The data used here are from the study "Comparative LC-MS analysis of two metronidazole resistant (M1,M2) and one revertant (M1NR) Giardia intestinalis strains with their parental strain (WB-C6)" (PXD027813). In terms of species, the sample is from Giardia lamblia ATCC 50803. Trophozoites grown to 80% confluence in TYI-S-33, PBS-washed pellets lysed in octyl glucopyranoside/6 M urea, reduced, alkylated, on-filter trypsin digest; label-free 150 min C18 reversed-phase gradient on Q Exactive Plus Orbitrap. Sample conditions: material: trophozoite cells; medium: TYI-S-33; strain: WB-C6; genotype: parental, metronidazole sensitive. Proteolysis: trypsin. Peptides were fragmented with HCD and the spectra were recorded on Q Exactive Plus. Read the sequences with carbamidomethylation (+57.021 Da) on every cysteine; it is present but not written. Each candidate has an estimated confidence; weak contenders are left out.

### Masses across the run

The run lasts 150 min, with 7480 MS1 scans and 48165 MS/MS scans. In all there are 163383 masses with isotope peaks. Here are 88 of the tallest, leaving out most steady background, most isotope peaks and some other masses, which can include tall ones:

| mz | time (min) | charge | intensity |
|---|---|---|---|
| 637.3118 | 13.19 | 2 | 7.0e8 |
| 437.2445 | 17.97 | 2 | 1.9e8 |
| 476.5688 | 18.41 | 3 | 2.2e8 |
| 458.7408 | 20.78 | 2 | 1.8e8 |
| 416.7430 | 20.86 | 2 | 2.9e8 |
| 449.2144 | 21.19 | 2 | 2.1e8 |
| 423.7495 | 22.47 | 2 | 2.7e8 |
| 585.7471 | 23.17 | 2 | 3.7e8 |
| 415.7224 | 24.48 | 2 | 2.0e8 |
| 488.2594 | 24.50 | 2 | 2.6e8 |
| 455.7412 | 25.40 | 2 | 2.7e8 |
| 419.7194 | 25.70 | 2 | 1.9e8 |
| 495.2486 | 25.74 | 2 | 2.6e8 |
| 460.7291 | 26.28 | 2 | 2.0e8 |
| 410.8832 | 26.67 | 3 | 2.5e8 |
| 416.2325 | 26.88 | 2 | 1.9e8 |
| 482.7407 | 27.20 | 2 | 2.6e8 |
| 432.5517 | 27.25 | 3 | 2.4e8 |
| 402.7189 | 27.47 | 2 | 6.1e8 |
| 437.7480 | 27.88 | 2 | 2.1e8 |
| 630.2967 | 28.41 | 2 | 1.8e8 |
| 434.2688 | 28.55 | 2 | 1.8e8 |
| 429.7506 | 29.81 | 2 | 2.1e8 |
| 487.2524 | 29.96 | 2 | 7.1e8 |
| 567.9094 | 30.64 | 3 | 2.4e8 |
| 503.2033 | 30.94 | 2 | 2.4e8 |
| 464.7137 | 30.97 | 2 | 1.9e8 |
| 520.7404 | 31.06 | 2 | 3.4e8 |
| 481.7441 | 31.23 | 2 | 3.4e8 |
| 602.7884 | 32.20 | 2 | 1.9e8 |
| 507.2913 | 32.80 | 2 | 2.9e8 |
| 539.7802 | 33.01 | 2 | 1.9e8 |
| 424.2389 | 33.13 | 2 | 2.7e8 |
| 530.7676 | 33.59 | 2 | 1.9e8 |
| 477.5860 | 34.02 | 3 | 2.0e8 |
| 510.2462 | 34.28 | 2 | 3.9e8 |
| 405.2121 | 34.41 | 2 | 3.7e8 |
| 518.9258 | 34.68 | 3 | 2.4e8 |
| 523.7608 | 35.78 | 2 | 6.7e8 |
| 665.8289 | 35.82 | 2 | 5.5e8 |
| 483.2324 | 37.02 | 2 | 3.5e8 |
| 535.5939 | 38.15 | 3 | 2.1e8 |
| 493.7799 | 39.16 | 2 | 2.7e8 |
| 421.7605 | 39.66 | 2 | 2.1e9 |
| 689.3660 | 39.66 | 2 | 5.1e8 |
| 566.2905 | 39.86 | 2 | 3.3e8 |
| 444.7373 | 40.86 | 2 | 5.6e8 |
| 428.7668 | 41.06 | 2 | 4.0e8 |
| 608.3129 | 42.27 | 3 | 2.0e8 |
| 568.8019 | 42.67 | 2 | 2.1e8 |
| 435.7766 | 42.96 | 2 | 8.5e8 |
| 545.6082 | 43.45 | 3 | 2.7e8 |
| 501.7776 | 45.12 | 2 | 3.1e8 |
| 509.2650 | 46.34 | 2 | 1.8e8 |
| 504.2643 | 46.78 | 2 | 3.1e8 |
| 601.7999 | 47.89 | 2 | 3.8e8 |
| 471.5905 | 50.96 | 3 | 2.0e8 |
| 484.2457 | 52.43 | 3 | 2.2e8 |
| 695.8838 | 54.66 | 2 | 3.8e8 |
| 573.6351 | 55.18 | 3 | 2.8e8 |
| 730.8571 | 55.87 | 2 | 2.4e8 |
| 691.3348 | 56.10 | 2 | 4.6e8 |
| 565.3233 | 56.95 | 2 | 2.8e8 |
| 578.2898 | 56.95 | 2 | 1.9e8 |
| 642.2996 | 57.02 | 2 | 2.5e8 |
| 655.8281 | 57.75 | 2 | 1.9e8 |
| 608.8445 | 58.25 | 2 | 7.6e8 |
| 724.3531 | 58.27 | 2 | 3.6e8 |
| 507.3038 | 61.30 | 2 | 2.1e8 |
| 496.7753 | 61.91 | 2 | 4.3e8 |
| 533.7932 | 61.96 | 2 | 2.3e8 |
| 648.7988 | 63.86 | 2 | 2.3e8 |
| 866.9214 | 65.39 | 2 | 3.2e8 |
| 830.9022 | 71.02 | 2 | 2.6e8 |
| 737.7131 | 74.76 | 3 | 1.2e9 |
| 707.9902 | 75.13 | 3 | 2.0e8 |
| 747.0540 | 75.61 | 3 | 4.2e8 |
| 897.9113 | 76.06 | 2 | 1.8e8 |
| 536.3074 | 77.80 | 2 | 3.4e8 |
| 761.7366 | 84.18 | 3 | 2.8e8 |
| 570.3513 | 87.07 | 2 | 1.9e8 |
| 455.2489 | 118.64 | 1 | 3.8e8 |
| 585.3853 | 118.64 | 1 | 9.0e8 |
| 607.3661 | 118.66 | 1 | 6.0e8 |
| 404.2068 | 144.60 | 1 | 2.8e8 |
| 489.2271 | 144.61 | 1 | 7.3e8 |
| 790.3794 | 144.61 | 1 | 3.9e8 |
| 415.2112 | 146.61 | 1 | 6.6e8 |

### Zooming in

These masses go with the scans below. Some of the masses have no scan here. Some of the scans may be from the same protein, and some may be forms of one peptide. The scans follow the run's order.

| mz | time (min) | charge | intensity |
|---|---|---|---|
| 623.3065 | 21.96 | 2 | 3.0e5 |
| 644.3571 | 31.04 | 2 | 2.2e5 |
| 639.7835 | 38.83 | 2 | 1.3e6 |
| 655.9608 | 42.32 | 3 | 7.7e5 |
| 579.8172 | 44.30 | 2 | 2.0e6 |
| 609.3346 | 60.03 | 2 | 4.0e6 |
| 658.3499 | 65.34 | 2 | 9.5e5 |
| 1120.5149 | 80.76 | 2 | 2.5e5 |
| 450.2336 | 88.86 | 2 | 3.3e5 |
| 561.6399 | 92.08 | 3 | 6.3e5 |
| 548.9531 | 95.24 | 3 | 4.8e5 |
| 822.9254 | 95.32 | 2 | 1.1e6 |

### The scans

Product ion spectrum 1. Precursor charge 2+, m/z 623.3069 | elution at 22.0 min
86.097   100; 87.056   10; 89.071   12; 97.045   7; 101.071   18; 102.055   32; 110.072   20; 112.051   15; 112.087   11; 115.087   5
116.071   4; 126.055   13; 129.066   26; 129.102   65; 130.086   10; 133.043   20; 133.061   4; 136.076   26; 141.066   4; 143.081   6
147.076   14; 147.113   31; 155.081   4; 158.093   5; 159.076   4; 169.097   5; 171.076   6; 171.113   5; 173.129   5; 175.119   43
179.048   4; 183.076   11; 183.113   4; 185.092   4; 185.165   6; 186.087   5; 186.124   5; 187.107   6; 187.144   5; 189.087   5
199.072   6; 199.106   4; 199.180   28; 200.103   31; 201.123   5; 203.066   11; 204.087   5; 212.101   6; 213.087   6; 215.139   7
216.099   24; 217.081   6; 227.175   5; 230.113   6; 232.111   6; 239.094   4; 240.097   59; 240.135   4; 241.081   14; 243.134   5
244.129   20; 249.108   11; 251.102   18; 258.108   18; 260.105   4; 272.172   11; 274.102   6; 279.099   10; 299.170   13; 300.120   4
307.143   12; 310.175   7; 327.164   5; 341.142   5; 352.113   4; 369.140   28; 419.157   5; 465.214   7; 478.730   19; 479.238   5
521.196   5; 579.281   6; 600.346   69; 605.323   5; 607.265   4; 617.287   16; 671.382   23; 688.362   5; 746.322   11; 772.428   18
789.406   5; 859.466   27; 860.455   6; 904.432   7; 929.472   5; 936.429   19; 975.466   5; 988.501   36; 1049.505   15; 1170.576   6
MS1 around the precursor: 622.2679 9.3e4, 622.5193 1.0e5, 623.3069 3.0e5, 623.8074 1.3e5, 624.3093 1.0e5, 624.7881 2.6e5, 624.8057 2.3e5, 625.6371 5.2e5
Labelled peaks: 175.119 -> y1 +R, 600.346 -> y5, 671.382 -> y6 +A, 772.428 -> y7 +T, 859.466 -> y8 +S, 988.501 -> y9 +E, 258.108 -> b2 +EQ, 158.093 -> y1-NH3, 240.097 -> b2-H2O, 241.081 -> b2-NH3, 369.140 -> b3-H2O, 102.055 -> a1, 230.113 -> a2, 86.097 -> immonium L/I, 101.071 -> immonium Q, 112.087 -> immonium R-NH3
Best hit: EQESTAPQSIR
Estimated confidence: 0.99
From: Ciliary dynein heavy chain 11 (GL50803_0042285, A8BT70)

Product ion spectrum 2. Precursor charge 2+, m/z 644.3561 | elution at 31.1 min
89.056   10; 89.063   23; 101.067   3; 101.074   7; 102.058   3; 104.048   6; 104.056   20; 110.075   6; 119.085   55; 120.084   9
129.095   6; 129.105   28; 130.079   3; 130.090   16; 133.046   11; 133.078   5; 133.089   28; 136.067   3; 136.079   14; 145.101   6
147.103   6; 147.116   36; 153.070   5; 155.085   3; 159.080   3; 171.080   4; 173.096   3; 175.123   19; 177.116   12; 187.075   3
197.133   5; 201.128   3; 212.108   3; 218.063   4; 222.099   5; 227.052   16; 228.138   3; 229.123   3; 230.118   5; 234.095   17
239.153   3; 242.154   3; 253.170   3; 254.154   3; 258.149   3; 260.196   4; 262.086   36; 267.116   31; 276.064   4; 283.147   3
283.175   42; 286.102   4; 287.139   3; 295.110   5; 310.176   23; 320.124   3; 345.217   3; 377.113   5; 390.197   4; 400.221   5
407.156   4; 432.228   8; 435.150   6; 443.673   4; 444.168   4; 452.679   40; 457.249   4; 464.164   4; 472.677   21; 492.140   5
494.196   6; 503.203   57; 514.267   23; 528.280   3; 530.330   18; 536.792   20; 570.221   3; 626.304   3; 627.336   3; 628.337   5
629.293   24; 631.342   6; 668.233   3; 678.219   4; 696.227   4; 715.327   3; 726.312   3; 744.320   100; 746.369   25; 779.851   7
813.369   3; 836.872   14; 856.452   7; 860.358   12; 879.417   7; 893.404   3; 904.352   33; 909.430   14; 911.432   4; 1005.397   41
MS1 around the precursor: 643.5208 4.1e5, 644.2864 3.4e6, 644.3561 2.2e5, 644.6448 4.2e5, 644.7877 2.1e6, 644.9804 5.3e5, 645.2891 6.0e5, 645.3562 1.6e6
Labelled peaks: no assignments
Best hit: no confident match

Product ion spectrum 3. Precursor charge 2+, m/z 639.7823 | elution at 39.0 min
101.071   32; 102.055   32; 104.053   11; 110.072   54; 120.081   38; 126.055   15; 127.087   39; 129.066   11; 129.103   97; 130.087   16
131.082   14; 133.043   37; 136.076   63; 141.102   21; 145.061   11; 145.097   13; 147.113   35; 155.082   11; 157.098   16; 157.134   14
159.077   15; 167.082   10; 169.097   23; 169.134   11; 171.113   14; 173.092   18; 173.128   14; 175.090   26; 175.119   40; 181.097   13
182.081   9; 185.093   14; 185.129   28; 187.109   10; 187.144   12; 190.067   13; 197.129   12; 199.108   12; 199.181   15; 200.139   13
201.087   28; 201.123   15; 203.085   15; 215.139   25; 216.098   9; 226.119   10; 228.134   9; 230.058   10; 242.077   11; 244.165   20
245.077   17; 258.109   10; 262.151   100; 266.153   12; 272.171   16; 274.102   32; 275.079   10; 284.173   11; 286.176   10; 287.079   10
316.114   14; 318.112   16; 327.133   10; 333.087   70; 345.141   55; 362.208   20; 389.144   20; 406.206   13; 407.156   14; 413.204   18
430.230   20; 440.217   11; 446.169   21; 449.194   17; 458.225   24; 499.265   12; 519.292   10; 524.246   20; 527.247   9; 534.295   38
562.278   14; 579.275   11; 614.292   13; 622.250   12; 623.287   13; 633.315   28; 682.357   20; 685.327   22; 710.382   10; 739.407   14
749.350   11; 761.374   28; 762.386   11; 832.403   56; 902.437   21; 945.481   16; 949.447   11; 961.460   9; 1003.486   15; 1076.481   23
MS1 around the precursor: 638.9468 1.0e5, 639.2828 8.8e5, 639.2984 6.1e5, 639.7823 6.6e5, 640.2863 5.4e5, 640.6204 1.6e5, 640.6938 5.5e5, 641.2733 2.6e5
Labelled peaks: 175.119 -> y1 +R, 449.194 -> y3 +CN, 562.278 -> y4 +L, 633.315 -> y5 +A, 761.374 -> y6 +Q, 832.403 -> y7 +A, 961.460 -> y8 +E, 1076.481 -> y9 +D, 203.085 -> b2 +AM, 318.112 -> b3 +D, 175.090 -> a2, 101.071 -> immonium Q, 102.055 -> immonium E, 104.053 -> immonium M, 133.043 -> immonium C(cam)
Best hit: AMDEAQALCNR
Estimated confidence: 0.90
From: ABC transporter family protein (GL50803_0016575, A8BQT7)

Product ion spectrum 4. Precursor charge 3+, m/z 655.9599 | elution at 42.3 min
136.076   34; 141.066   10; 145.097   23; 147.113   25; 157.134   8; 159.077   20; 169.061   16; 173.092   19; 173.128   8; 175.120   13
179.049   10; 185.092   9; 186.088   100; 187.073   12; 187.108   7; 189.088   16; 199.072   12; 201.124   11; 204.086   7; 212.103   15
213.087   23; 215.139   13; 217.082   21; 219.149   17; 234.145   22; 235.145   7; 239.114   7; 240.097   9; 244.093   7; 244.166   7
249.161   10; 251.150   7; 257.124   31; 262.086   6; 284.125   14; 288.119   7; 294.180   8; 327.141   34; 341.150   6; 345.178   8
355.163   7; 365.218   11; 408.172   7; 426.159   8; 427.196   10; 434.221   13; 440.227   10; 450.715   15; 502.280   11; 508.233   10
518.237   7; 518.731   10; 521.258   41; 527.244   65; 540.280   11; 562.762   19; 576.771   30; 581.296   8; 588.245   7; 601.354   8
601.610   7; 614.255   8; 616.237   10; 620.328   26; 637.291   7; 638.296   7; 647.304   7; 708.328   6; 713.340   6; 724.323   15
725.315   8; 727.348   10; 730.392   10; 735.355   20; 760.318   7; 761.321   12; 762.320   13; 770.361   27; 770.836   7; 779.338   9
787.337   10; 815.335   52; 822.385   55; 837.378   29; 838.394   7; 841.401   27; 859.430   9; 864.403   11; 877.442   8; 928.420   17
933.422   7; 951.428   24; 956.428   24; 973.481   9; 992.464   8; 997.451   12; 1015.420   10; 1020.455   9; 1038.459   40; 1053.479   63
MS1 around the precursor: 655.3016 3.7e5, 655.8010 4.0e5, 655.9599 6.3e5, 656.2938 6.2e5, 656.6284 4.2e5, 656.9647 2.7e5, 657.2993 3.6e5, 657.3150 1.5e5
Labelled peaks: 147.113 -> y1 +K, 234.145 -> y2 +S, 434.221 -> y4 +AE, 521.258 -> y5 +S, 620.328 -> y6 +V, 735.355 -> y7 +D, 822.385 -> y8 +S, 951.428 -> y9 +E, 1038.459 -> y10 +S, 189.088 -> b2 +ST, 427.196 -> b4 +TH, 540.280 -> b5 +I, 815.335 -> b7 +DC, 408.172 -> b7 2+, 928.420 -> b8 +I, 508.233 -> b9 2+ +S, 345.178 -> y3-H2O, 173.092 -> y3-H2O 2+, 933.422 -> y9-H2O, 1020.455 -> y10-H2O, 637.291 -> b6-H2O, 997.451 -> b9-H2O, 787.337 -> a7, 288.119 -> int(SAE)
Best hit: STTHIDCISESDVSAESK
Estimated confidence: 0.99
From: ABC transporter family protein (GL50803_0016575, A8BQT7)

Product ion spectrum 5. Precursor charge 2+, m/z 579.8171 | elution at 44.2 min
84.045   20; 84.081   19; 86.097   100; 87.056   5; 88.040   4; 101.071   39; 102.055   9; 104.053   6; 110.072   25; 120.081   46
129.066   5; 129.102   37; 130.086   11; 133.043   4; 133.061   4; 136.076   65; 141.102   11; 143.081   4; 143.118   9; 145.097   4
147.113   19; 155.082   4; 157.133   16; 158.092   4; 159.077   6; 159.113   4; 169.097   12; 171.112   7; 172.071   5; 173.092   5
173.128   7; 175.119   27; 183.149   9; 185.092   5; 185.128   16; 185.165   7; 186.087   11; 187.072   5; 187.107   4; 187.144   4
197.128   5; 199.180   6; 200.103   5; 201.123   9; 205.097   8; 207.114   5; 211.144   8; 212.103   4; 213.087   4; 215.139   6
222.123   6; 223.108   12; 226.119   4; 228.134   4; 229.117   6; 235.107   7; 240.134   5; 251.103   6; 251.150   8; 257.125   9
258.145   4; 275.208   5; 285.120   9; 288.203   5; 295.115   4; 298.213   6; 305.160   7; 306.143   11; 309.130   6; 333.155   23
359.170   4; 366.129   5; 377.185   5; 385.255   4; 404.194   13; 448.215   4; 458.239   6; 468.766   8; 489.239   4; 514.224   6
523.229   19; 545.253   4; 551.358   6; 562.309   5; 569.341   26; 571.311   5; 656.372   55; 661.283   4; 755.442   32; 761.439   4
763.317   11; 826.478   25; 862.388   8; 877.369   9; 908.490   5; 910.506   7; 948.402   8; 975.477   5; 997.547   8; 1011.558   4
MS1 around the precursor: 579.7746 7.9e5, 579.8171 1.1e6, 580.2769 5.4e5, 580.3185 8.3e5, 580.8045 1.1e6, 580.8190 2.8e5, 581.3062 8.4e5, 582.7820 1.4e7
Labelled peaks: 175.119 -> y1 +R, 288.203 -> y2 +I, 385.255 -> y3 +P, 569.341 -> y5 +PS, 656.372 -> y6 +S, 755.442 -> y7 +V, 826.478 -> y8 +A, 1011.558 -> y10 +GQ, 205.097 -> b2 +FG, 333.155 -> b3 +Q, 404.194 -> b4 +A, 158.092 -> y1-NH3, 468.766 -> y9-H2O 2+, 305.160 -> a3, 240.134 -> int(AVS-H2O), 257.125 -> int(GQA), 258.145 -> int(AVS), 84.045 -> immonium Q-NH3, 86.097 -> immonium L/I, 101.071 -> immonium Q, 120.081 -> immonium F
Best hit: FGQAVSPSPIR
Estimated confidence: 0.99
From: ABC transporter family protein (GL50803_0016575, A8BQT7)

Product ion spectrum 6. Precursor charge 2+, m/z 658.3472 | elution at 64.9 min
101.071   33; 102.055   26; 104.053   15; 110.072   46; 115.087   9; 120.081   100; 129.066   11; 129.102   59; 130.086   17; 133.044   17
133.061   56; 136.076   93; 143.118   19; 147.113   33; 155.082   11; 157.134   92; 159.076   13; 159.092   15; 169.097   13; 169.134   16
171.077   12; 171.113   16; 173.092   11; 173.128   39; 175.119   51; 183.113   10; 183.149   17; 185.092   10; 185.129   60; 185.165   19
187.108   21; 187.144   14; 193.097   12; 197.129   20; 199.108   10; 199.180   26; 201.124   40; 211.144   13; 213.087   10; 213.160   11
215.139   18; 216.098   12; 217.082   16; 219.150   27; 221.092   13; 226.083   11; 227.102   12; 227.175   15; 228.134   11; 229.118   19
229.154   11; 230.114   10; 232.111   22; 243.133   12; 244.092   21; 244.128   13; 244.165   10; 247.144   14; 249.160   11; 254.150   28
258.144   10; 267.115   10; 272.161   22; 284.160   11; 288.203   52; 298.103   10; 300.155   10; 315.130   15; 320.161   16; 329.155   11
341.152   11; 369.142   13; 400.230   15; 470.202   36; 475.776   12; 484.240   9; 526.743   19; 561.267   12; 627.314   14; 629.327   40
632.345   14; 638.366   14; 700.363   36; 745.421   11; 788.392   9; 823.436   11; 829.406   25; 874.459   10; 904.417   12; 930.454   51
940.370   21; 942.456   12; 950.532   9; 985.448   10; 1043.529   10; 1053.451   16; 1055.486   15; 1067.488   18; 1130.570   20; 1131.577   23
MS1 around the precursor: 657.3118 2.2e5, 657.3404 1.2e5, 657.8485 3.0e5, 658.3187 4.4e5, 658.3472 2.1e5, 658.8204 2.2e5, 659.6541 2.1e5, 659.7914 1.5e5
Labelled peaks: 175.119 -> y1 +R, 288.203 -> y2 +I, 745.421 -> y6, 874.459 -> y7 +E, 185.129 -> b2 +AI, 157.134 -> a2, 101.071 -> immonium Q, 102.055 -> immonium E
Best hit: AIEQELESQIR
Estimated confidence: 0.90
From: Ciliary dynein heavy chain 11 (GL50803_0042285, A8BT70)

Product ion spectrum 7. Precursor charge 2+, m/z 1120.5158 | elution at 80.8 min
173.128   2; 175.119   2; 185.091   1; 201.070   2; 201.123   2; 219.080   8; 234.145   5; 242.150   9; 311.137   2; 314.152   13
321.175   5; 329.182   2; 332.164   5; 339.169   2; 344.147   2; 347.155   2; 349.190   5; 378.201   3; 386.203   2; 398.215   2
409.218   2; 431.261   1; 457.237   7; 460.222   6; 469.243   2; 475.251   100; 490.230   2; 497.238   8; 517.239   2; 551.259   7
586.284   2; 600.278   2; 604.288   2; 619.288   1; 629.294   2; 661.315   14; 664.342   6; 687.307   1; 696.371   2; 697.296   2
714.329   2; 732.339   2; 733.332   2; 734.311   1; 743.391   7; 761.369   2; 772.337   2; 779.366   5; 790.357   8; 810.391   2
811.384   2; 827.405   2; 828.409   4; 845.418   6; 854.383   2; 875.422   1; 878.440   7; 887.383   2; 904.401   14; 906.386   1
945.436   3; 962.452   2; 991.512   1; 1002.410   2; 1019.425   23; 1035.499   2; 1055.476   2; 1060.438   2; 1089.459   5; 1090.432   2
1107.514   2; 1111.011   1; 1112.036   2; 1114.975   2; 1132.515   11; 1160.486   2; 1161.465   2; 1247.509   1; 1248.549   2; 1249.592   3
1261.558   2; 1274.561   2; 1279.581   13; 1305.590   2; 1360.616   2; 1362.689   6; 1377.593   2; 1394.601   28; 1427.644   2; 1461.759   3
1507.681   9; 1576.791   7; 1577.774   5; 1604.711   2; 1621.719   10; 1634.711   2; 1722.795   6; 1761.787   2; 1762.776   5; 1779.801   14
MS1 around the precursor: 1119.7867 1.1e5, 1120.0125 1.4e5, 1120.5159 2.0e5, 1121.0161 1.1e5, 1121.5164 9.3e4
Labelled peaks: 234.145 -> y2 +SK, 321.175 -> y3 +S, 378.201 -> y4 +G, 475.251 -> y5 +P, 604.288 -> y6 +E, 661.315 -> y7 +G, 790.357 -> y8 +E, 904.401 -> y9 +N, 1019.425 -> y10 +D, 1132.515 -> y11 +I, 1279.581 -> y12 +F, 1394.601 -> y13 +D, 1507.681 -> y14 +I, 1621.719 -> y15 +N, 1722.795 -> y16 +T, 1779.801 -> y17 +G, 219.080 -> b2 +MS, 332.164 -> b3 +L, 460.222 -> b4 +Q, 517.239 -> b5 +G, 732.339 -> b7 +TN, 845.418 -> b8 +I, 1107.514 -> b10 +DF, 457.237 -> y5-H2O, 586.284 -> y6-H2O, 772.337 -> y8-H2O, 887.383 -> y9-NH3, 1002.410 -> y10-NH3, 1261.558 -> y12-H2O, 1377.593 -> y13-NH3, 1604.711 -> y15-NH3, 1761.787 -> y17-H2O, 1762.776 -> y17-NH3, 945.436 -> y18-H2O 2+, 201.070 -> b2-H2O, 314.152 -> b3-H2O, 600.278 -> b6-H2O, 714.329 -> b7-H2O, 827.405 -> b8-H2O, 1111.011 -> prec-H2O 2+, 173.128 -> int(SL-CO), 201.123 -> int(SL), 242.150 -> int(LQ), 329.182 -> int(SLQ), 386.203 -> int(SLQG), 490.230 -> int(NIDF), 828.409 -> b8-H2O 13C
Best hit: MSLQGTNIDFIDNEGEPGSSK picked at isotope +1
Estimated confidence: 0.99
From: Uncharacterized protein (GL50803_009916, A8BQ19)

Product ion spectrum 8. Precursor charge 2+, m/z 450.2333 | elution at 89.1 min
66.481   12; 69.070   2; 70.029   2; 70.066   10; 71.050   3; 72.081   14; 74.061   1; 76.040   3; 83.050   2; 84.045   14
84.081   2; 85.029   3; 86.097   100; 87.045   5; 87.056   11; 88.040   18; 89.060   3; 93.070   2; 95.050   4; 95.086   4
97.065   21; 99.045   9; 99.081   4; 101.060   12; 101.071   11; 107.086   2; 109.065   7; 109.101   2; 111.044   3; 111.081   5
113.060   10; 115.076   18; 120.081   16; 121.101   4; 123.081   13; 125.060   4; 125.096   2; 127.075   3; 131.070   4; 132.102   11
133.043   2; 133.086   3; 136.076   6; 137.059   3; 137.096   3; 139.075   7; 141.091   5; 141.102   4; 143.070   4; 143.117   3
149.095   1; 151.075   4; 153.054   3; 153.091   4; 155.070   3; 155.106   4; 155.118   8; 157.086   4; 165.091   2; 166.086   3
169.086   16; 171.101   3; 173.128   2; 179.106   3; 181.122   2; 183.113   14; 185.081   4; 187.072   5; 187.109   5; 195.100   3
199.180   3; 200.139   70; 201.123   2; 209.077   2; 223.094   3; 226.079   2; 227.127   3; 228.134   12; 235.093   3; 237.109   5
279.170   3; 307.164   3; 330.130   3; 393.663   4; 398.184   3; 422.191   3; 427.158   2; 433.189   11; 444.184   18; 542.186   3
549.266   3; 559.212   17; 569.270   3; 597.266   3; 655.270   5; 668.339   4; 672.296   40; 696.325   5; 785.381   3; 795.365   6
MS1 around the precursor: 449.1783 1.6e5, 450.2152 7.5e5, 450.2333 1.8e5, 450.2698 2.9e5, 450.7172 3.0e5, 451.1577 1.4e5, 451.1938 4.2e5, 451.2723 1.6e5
Labelled peaks: no assignments
Best hit: no peptide assigned

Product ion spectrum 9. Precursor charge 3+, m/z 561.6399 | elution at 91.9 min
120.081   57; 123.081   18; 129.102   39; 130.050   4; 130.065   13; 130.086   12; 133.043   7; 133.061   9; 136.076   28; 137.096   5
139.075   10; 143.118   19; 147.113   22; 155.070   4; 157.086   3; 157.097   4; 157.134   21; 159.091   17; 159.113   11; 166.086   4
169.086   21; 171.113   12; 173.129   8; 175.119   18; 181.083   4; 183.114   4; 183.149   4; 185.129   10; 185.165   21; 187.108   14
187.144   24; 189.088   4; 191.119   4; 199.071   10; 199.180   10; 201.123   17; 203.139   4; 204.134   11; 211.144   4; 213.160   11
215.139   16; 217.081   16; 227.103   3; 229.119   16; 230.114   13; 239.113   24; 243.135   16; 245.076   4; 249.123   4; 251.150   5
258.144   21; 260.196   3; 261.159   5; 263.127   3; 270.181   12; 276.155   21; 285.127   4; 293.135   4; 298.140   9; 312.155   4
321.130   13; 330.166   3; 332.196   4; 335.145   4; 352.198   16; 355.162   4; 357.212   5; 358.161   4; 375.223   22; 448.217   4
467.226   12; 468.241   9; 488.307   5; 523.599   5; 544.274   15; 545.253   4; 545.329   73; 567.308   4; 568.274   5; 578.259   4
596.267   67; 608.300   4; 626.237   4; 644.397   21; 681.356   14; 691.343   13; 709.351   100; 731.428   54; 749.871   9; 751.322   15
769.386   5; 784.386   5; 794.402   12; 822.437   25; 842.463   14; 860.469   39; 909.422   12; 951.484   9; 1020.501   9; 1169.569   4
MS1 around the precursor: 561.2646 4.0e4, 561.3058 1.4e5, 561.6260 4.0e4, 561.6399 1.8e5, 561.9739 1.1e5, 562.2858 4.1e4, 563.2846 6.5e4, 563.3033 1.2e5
Labelled peaks: 147.113 -> y1 +K, 276.155 -> y2 +E, 375.223 -> y3 +V, 488.307 -> y4 +L, 545.329 -> y5 +G, 644.397 -> y6 +V, 731.428 -> y7 +S, 860.469 -> y8 +E, 239.113 -> b2 +TH, 352.198 -> b3 +I, 467.226 -> b4 +D, 596.267 -> b5 +E, 709.351 -> b6 +L, 822.437 -> b7 +L, 951.484 -> b8 +E, 129.102 -> y1-H2O, 130.086 -> y1-NH3, 258.144 -> y2-H2O, 357.212 -> y3-H2O, 842.463 -> y8-H2O, 578.259 -> b5-H2O, 691.343 -> b6-H2O, 1020.501 -> b9-H2O, 568.274 -> a5, 681.356 -> a6, 143.118 -> int(GL-CO), 157.097 -> int(VG), 159.113 -> int(SV-CO), 171.113 -> int(GL), 185.165 -> int(LV-CO), 187.108 -> int(SV), 189.088 -> int(ES-CO), 199.071 -> int(ES-H2O), 201.123 -> int(ID-CO), 213.160 -> int(LV), 215.139 -> int(EL-CO), 217.081 -> int(ES), 229.119 -> int(ID), 243.135 -> int(EL), 245.076 -> int(DE), 251.150 -> int(HI), 270.181 -> int(VGL), 312.155 -> int(LES-H2O), 330.166 -> int(LES), 358.161 -> int(IDE)
Best hit: THIDELLESVGLVEK picked at isotope +1
Estimated confidence: 0.99
From: ABC transporter family protein (GL50803_0016575, A8BQT7)

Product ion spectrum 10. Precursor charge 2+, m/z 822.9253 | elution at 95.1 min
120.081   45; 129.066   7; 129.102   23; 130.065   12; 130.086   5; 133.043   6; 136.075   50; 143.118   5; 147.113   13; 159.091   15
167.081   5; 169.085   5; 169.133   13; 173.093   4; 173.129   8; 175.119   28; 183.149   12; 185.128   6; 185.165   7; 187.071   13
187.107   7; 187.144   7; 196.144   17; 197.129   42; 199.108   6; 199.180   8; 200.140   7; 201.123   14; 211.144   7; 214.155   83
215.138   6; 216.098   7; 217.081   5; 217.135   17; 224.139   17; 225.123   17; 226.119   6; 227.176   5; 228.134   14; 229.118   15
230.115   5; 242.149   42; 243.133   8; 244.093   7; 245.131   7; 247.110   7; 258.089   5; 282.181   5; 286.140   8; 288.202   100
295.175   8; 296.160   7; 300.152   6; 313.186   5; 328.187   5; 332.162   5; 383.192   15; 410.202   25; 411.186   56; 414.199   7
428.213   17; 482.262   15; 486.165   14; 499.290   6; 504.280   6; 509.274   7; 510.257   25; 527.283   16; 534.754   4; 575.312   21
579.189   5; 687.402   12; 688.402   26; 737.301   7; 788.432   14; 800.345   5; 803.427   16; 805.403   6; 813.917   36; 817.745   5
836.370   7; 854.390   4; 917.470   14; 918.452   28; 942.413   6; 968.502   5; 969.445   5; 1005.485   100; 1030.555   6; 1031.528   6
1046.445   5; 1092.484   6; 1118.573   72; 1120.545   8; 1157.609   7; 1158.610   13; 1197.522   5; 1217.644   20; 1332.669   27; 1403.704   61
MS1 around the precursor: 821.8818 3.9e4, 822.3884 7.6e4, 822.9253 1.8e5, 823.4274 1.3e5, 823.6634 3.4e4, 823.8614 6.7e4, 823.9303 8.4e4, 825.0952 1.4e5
Labelled peaks: 175.119 -> y1 +R, 288.202 -> y2 +L, 575.312 -> y5 +TAD, 688.402 -> y6 +L, 803.427 -> y7 +D, 918.452 -> y8 +D, 1005.485 -> y9 +S, 1118.573 -> y10 +I, 1217.644 -> y11 +V, 1332.669 -> y12 +D, 1403.704 -> y13 +A, 242.149 -> b2 +QI, 313.186 -> b3 +A, 428.213 -> b4 +D, 527.283 -> b5 +V, 224.139 -> b2-H2O, 225.123 -> b2-NH3, 295.175 -> b3-H2O, 296.160 -> b3-NH3, 410.202 -> b4-H2O, 411.186 -> b4-NH3, 509.274 -> b5-H2O, 510.257 -> b5-NH3, 214.155 -> a2, 499.290 -> a5, 813.917 -> prec-H2O 2+, 173.093 -> int(TA), 173.129 -> int(IS-CO), 185.128 -> int(IA), 187.071 -> int(AD), 187.144 -> int(LT-CO), 197.129 -> int(LT-H2O), 201.123 -> int(IS), 215.138 -> int(LT), 229.118 -> int(DL), 286.140 -> int(ADV), 328.187 -> int(DVI)
Best hit: QIADVISDDLTADLR
Estimated confidence: 0.99
From: Uncharacterized protein (GL50803_009916, A8BQ19)

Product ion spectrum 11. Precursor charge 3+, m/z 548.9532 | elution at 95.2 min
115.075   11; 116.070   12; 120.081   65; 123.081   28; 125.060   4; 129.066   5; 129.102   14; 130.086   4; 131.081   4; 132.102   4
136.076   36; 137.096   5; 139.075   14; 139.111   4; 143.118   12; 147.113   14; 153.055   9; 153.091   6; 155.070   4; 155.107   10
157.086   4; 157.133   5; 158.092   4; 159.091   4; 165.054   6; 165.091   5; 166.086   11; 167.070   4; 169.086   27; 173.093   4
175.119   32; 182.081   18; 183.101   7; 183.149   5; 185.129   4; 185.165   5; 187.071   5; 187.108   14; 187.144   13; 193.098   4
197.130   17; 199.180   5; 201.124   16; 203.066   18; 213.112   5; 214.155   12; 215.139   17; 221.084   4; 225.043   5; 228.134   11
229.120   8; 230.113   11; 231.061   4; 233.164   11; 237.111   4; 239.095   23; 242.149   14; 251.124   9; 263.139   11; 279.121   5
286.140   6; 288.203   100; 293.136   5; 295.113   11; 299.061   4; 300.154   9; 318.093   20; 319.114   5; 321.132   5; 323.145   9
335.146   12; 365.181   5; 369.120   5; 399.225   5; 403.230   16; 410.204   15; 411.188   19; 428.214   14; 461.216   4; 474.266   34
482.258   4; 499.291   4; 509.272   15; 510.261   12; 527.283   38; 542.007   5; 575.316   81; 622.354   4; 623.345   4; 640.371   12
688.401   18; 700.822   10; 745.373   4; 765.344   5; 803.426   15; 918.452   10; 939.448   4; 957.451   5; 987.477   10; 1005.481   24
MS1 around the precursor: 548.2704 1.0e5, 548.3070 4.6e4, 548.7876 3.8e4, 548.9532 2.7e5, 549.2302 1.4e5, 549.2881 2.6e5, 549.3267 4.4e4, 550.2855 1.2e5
Same neutral mass as scan 10, at another charge and at about the same time. Shared peaks include that scan's b5, y1, y2, y5, y6, y7, y8 and y9.
Labelled peaks: 175.119 -> y1 +R, 288.203 -> y2 +L, 403.230 -> y3 +D, 474.266 -> y4 +A, 575.316 -> y5 +T, 688.401 -> y6 +L, 803.426 -> y7 +D, 918.452 -> y8 +D, 1005.481 -> y9 +S, 242.149 -> b2 +QI, 428.214 -> b4 +AD, 527.283 -> b5 +V, 640.371 -> b6 +I, 957.451 -> b9 +SDD, 158.092 -> y1-NH3, 987.477 -> y9-H2O, 410.204 -> b4-H2O, 411.188 -> b4-NH3, 509.272 -> b5-H2O, 510.261 -> b5-NH3, 622.354 -> b6-H2O, 623.345 -> b6-NH3, 939.448 -> b9-H2O, 214.155 -> a2, 499.291 -> a5, 157.133 -> int(IA-CO), 173.093 -> int(TA), 185.129 -> int(IA), 187.071 -> int(AD), 187.144 -> int(LT-CO), 197.130 -> int(LT-H2O), 201.124 -> int(IS), 203.066 -> int(SD), 215.139 -> int(LT), 229.120 -> int(DL), 231.061 -> int(DD), 286.140 -> int(ADV), 300.154 -> int(IAD), 318.093 -> int(SDD), 399.225 -> int(IADV)
Best hit: QIADVISDDLTADLR
Estimated confidence: 0.99
From: Uncharacterized protein (GL50803_009916, A8BQ19)

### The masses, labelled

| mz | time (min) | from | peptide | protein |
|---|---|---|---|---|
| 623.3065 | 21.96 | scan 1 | EQESTAPQSIR | Ciliary dynein heavy chain 11 (A8BT70) |
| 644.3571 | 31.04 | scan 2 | no label | - |
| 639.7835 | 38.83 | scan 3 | AMDEAQALCNR | ABC transporter family protein (A8BQT7) |
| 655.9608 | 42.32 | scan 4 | STTHIDCISESDVSAESK | ABC transporter family protein (A8BQT7) |
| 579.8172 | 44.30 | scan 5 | FGQAVSPSPIR | ABC transporter family protein (A8BQT7) |
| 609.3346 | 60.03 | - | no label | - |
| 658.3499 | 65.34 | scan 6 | AIEQELESQIR | Ciliary dynein heavy chain 11 (A8BT70) |
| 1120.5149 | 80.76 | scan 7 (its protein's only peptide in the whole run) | MSLQGTNIDFIDNEGEPGSSK picked at isotope +1 | Uncharacterized protein (A8BQ19) (rests on one peptide) |
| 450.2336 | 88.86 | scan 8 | no label | - |
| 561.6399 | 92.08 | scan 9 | THIDELLESVGLVEK picked at isotope +1 | ABC transporter family protein (A8BQT7) |
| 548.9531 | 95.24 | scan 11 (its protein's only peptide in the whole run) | QIADVISDDLTADLR | Uncharacterized protein (A8BQ19) (rests on one peptide) |
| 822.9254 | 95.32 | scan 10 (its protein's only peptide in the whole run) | QIADVISDDLTADLR | Uncharacterized protein (A8BQ19) (rests on one peptide) |

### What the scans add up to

- Scans 1 and 6: 2 peptides of Ciliary dynein heavy chain 11 (GL50803_0042285, A8BT70). These scans cover residues 993-1003 and 5508-5518 of its 7449 residues.
- Scans 3, 4, 5 and 9: 4 peptides of ABC transporter family protein (GL50803_0016575, A8BQT7). These scans cover residues 264-274, 718-735, 868-882 and 947-957 of its 1085 residues.
- Scans 7, 10 and 11: 2 peptides of Uncharacterized protein (GL50803_009916, A8BQ19). These scans cover residues 53-67 and 187-207 of its 213 residues.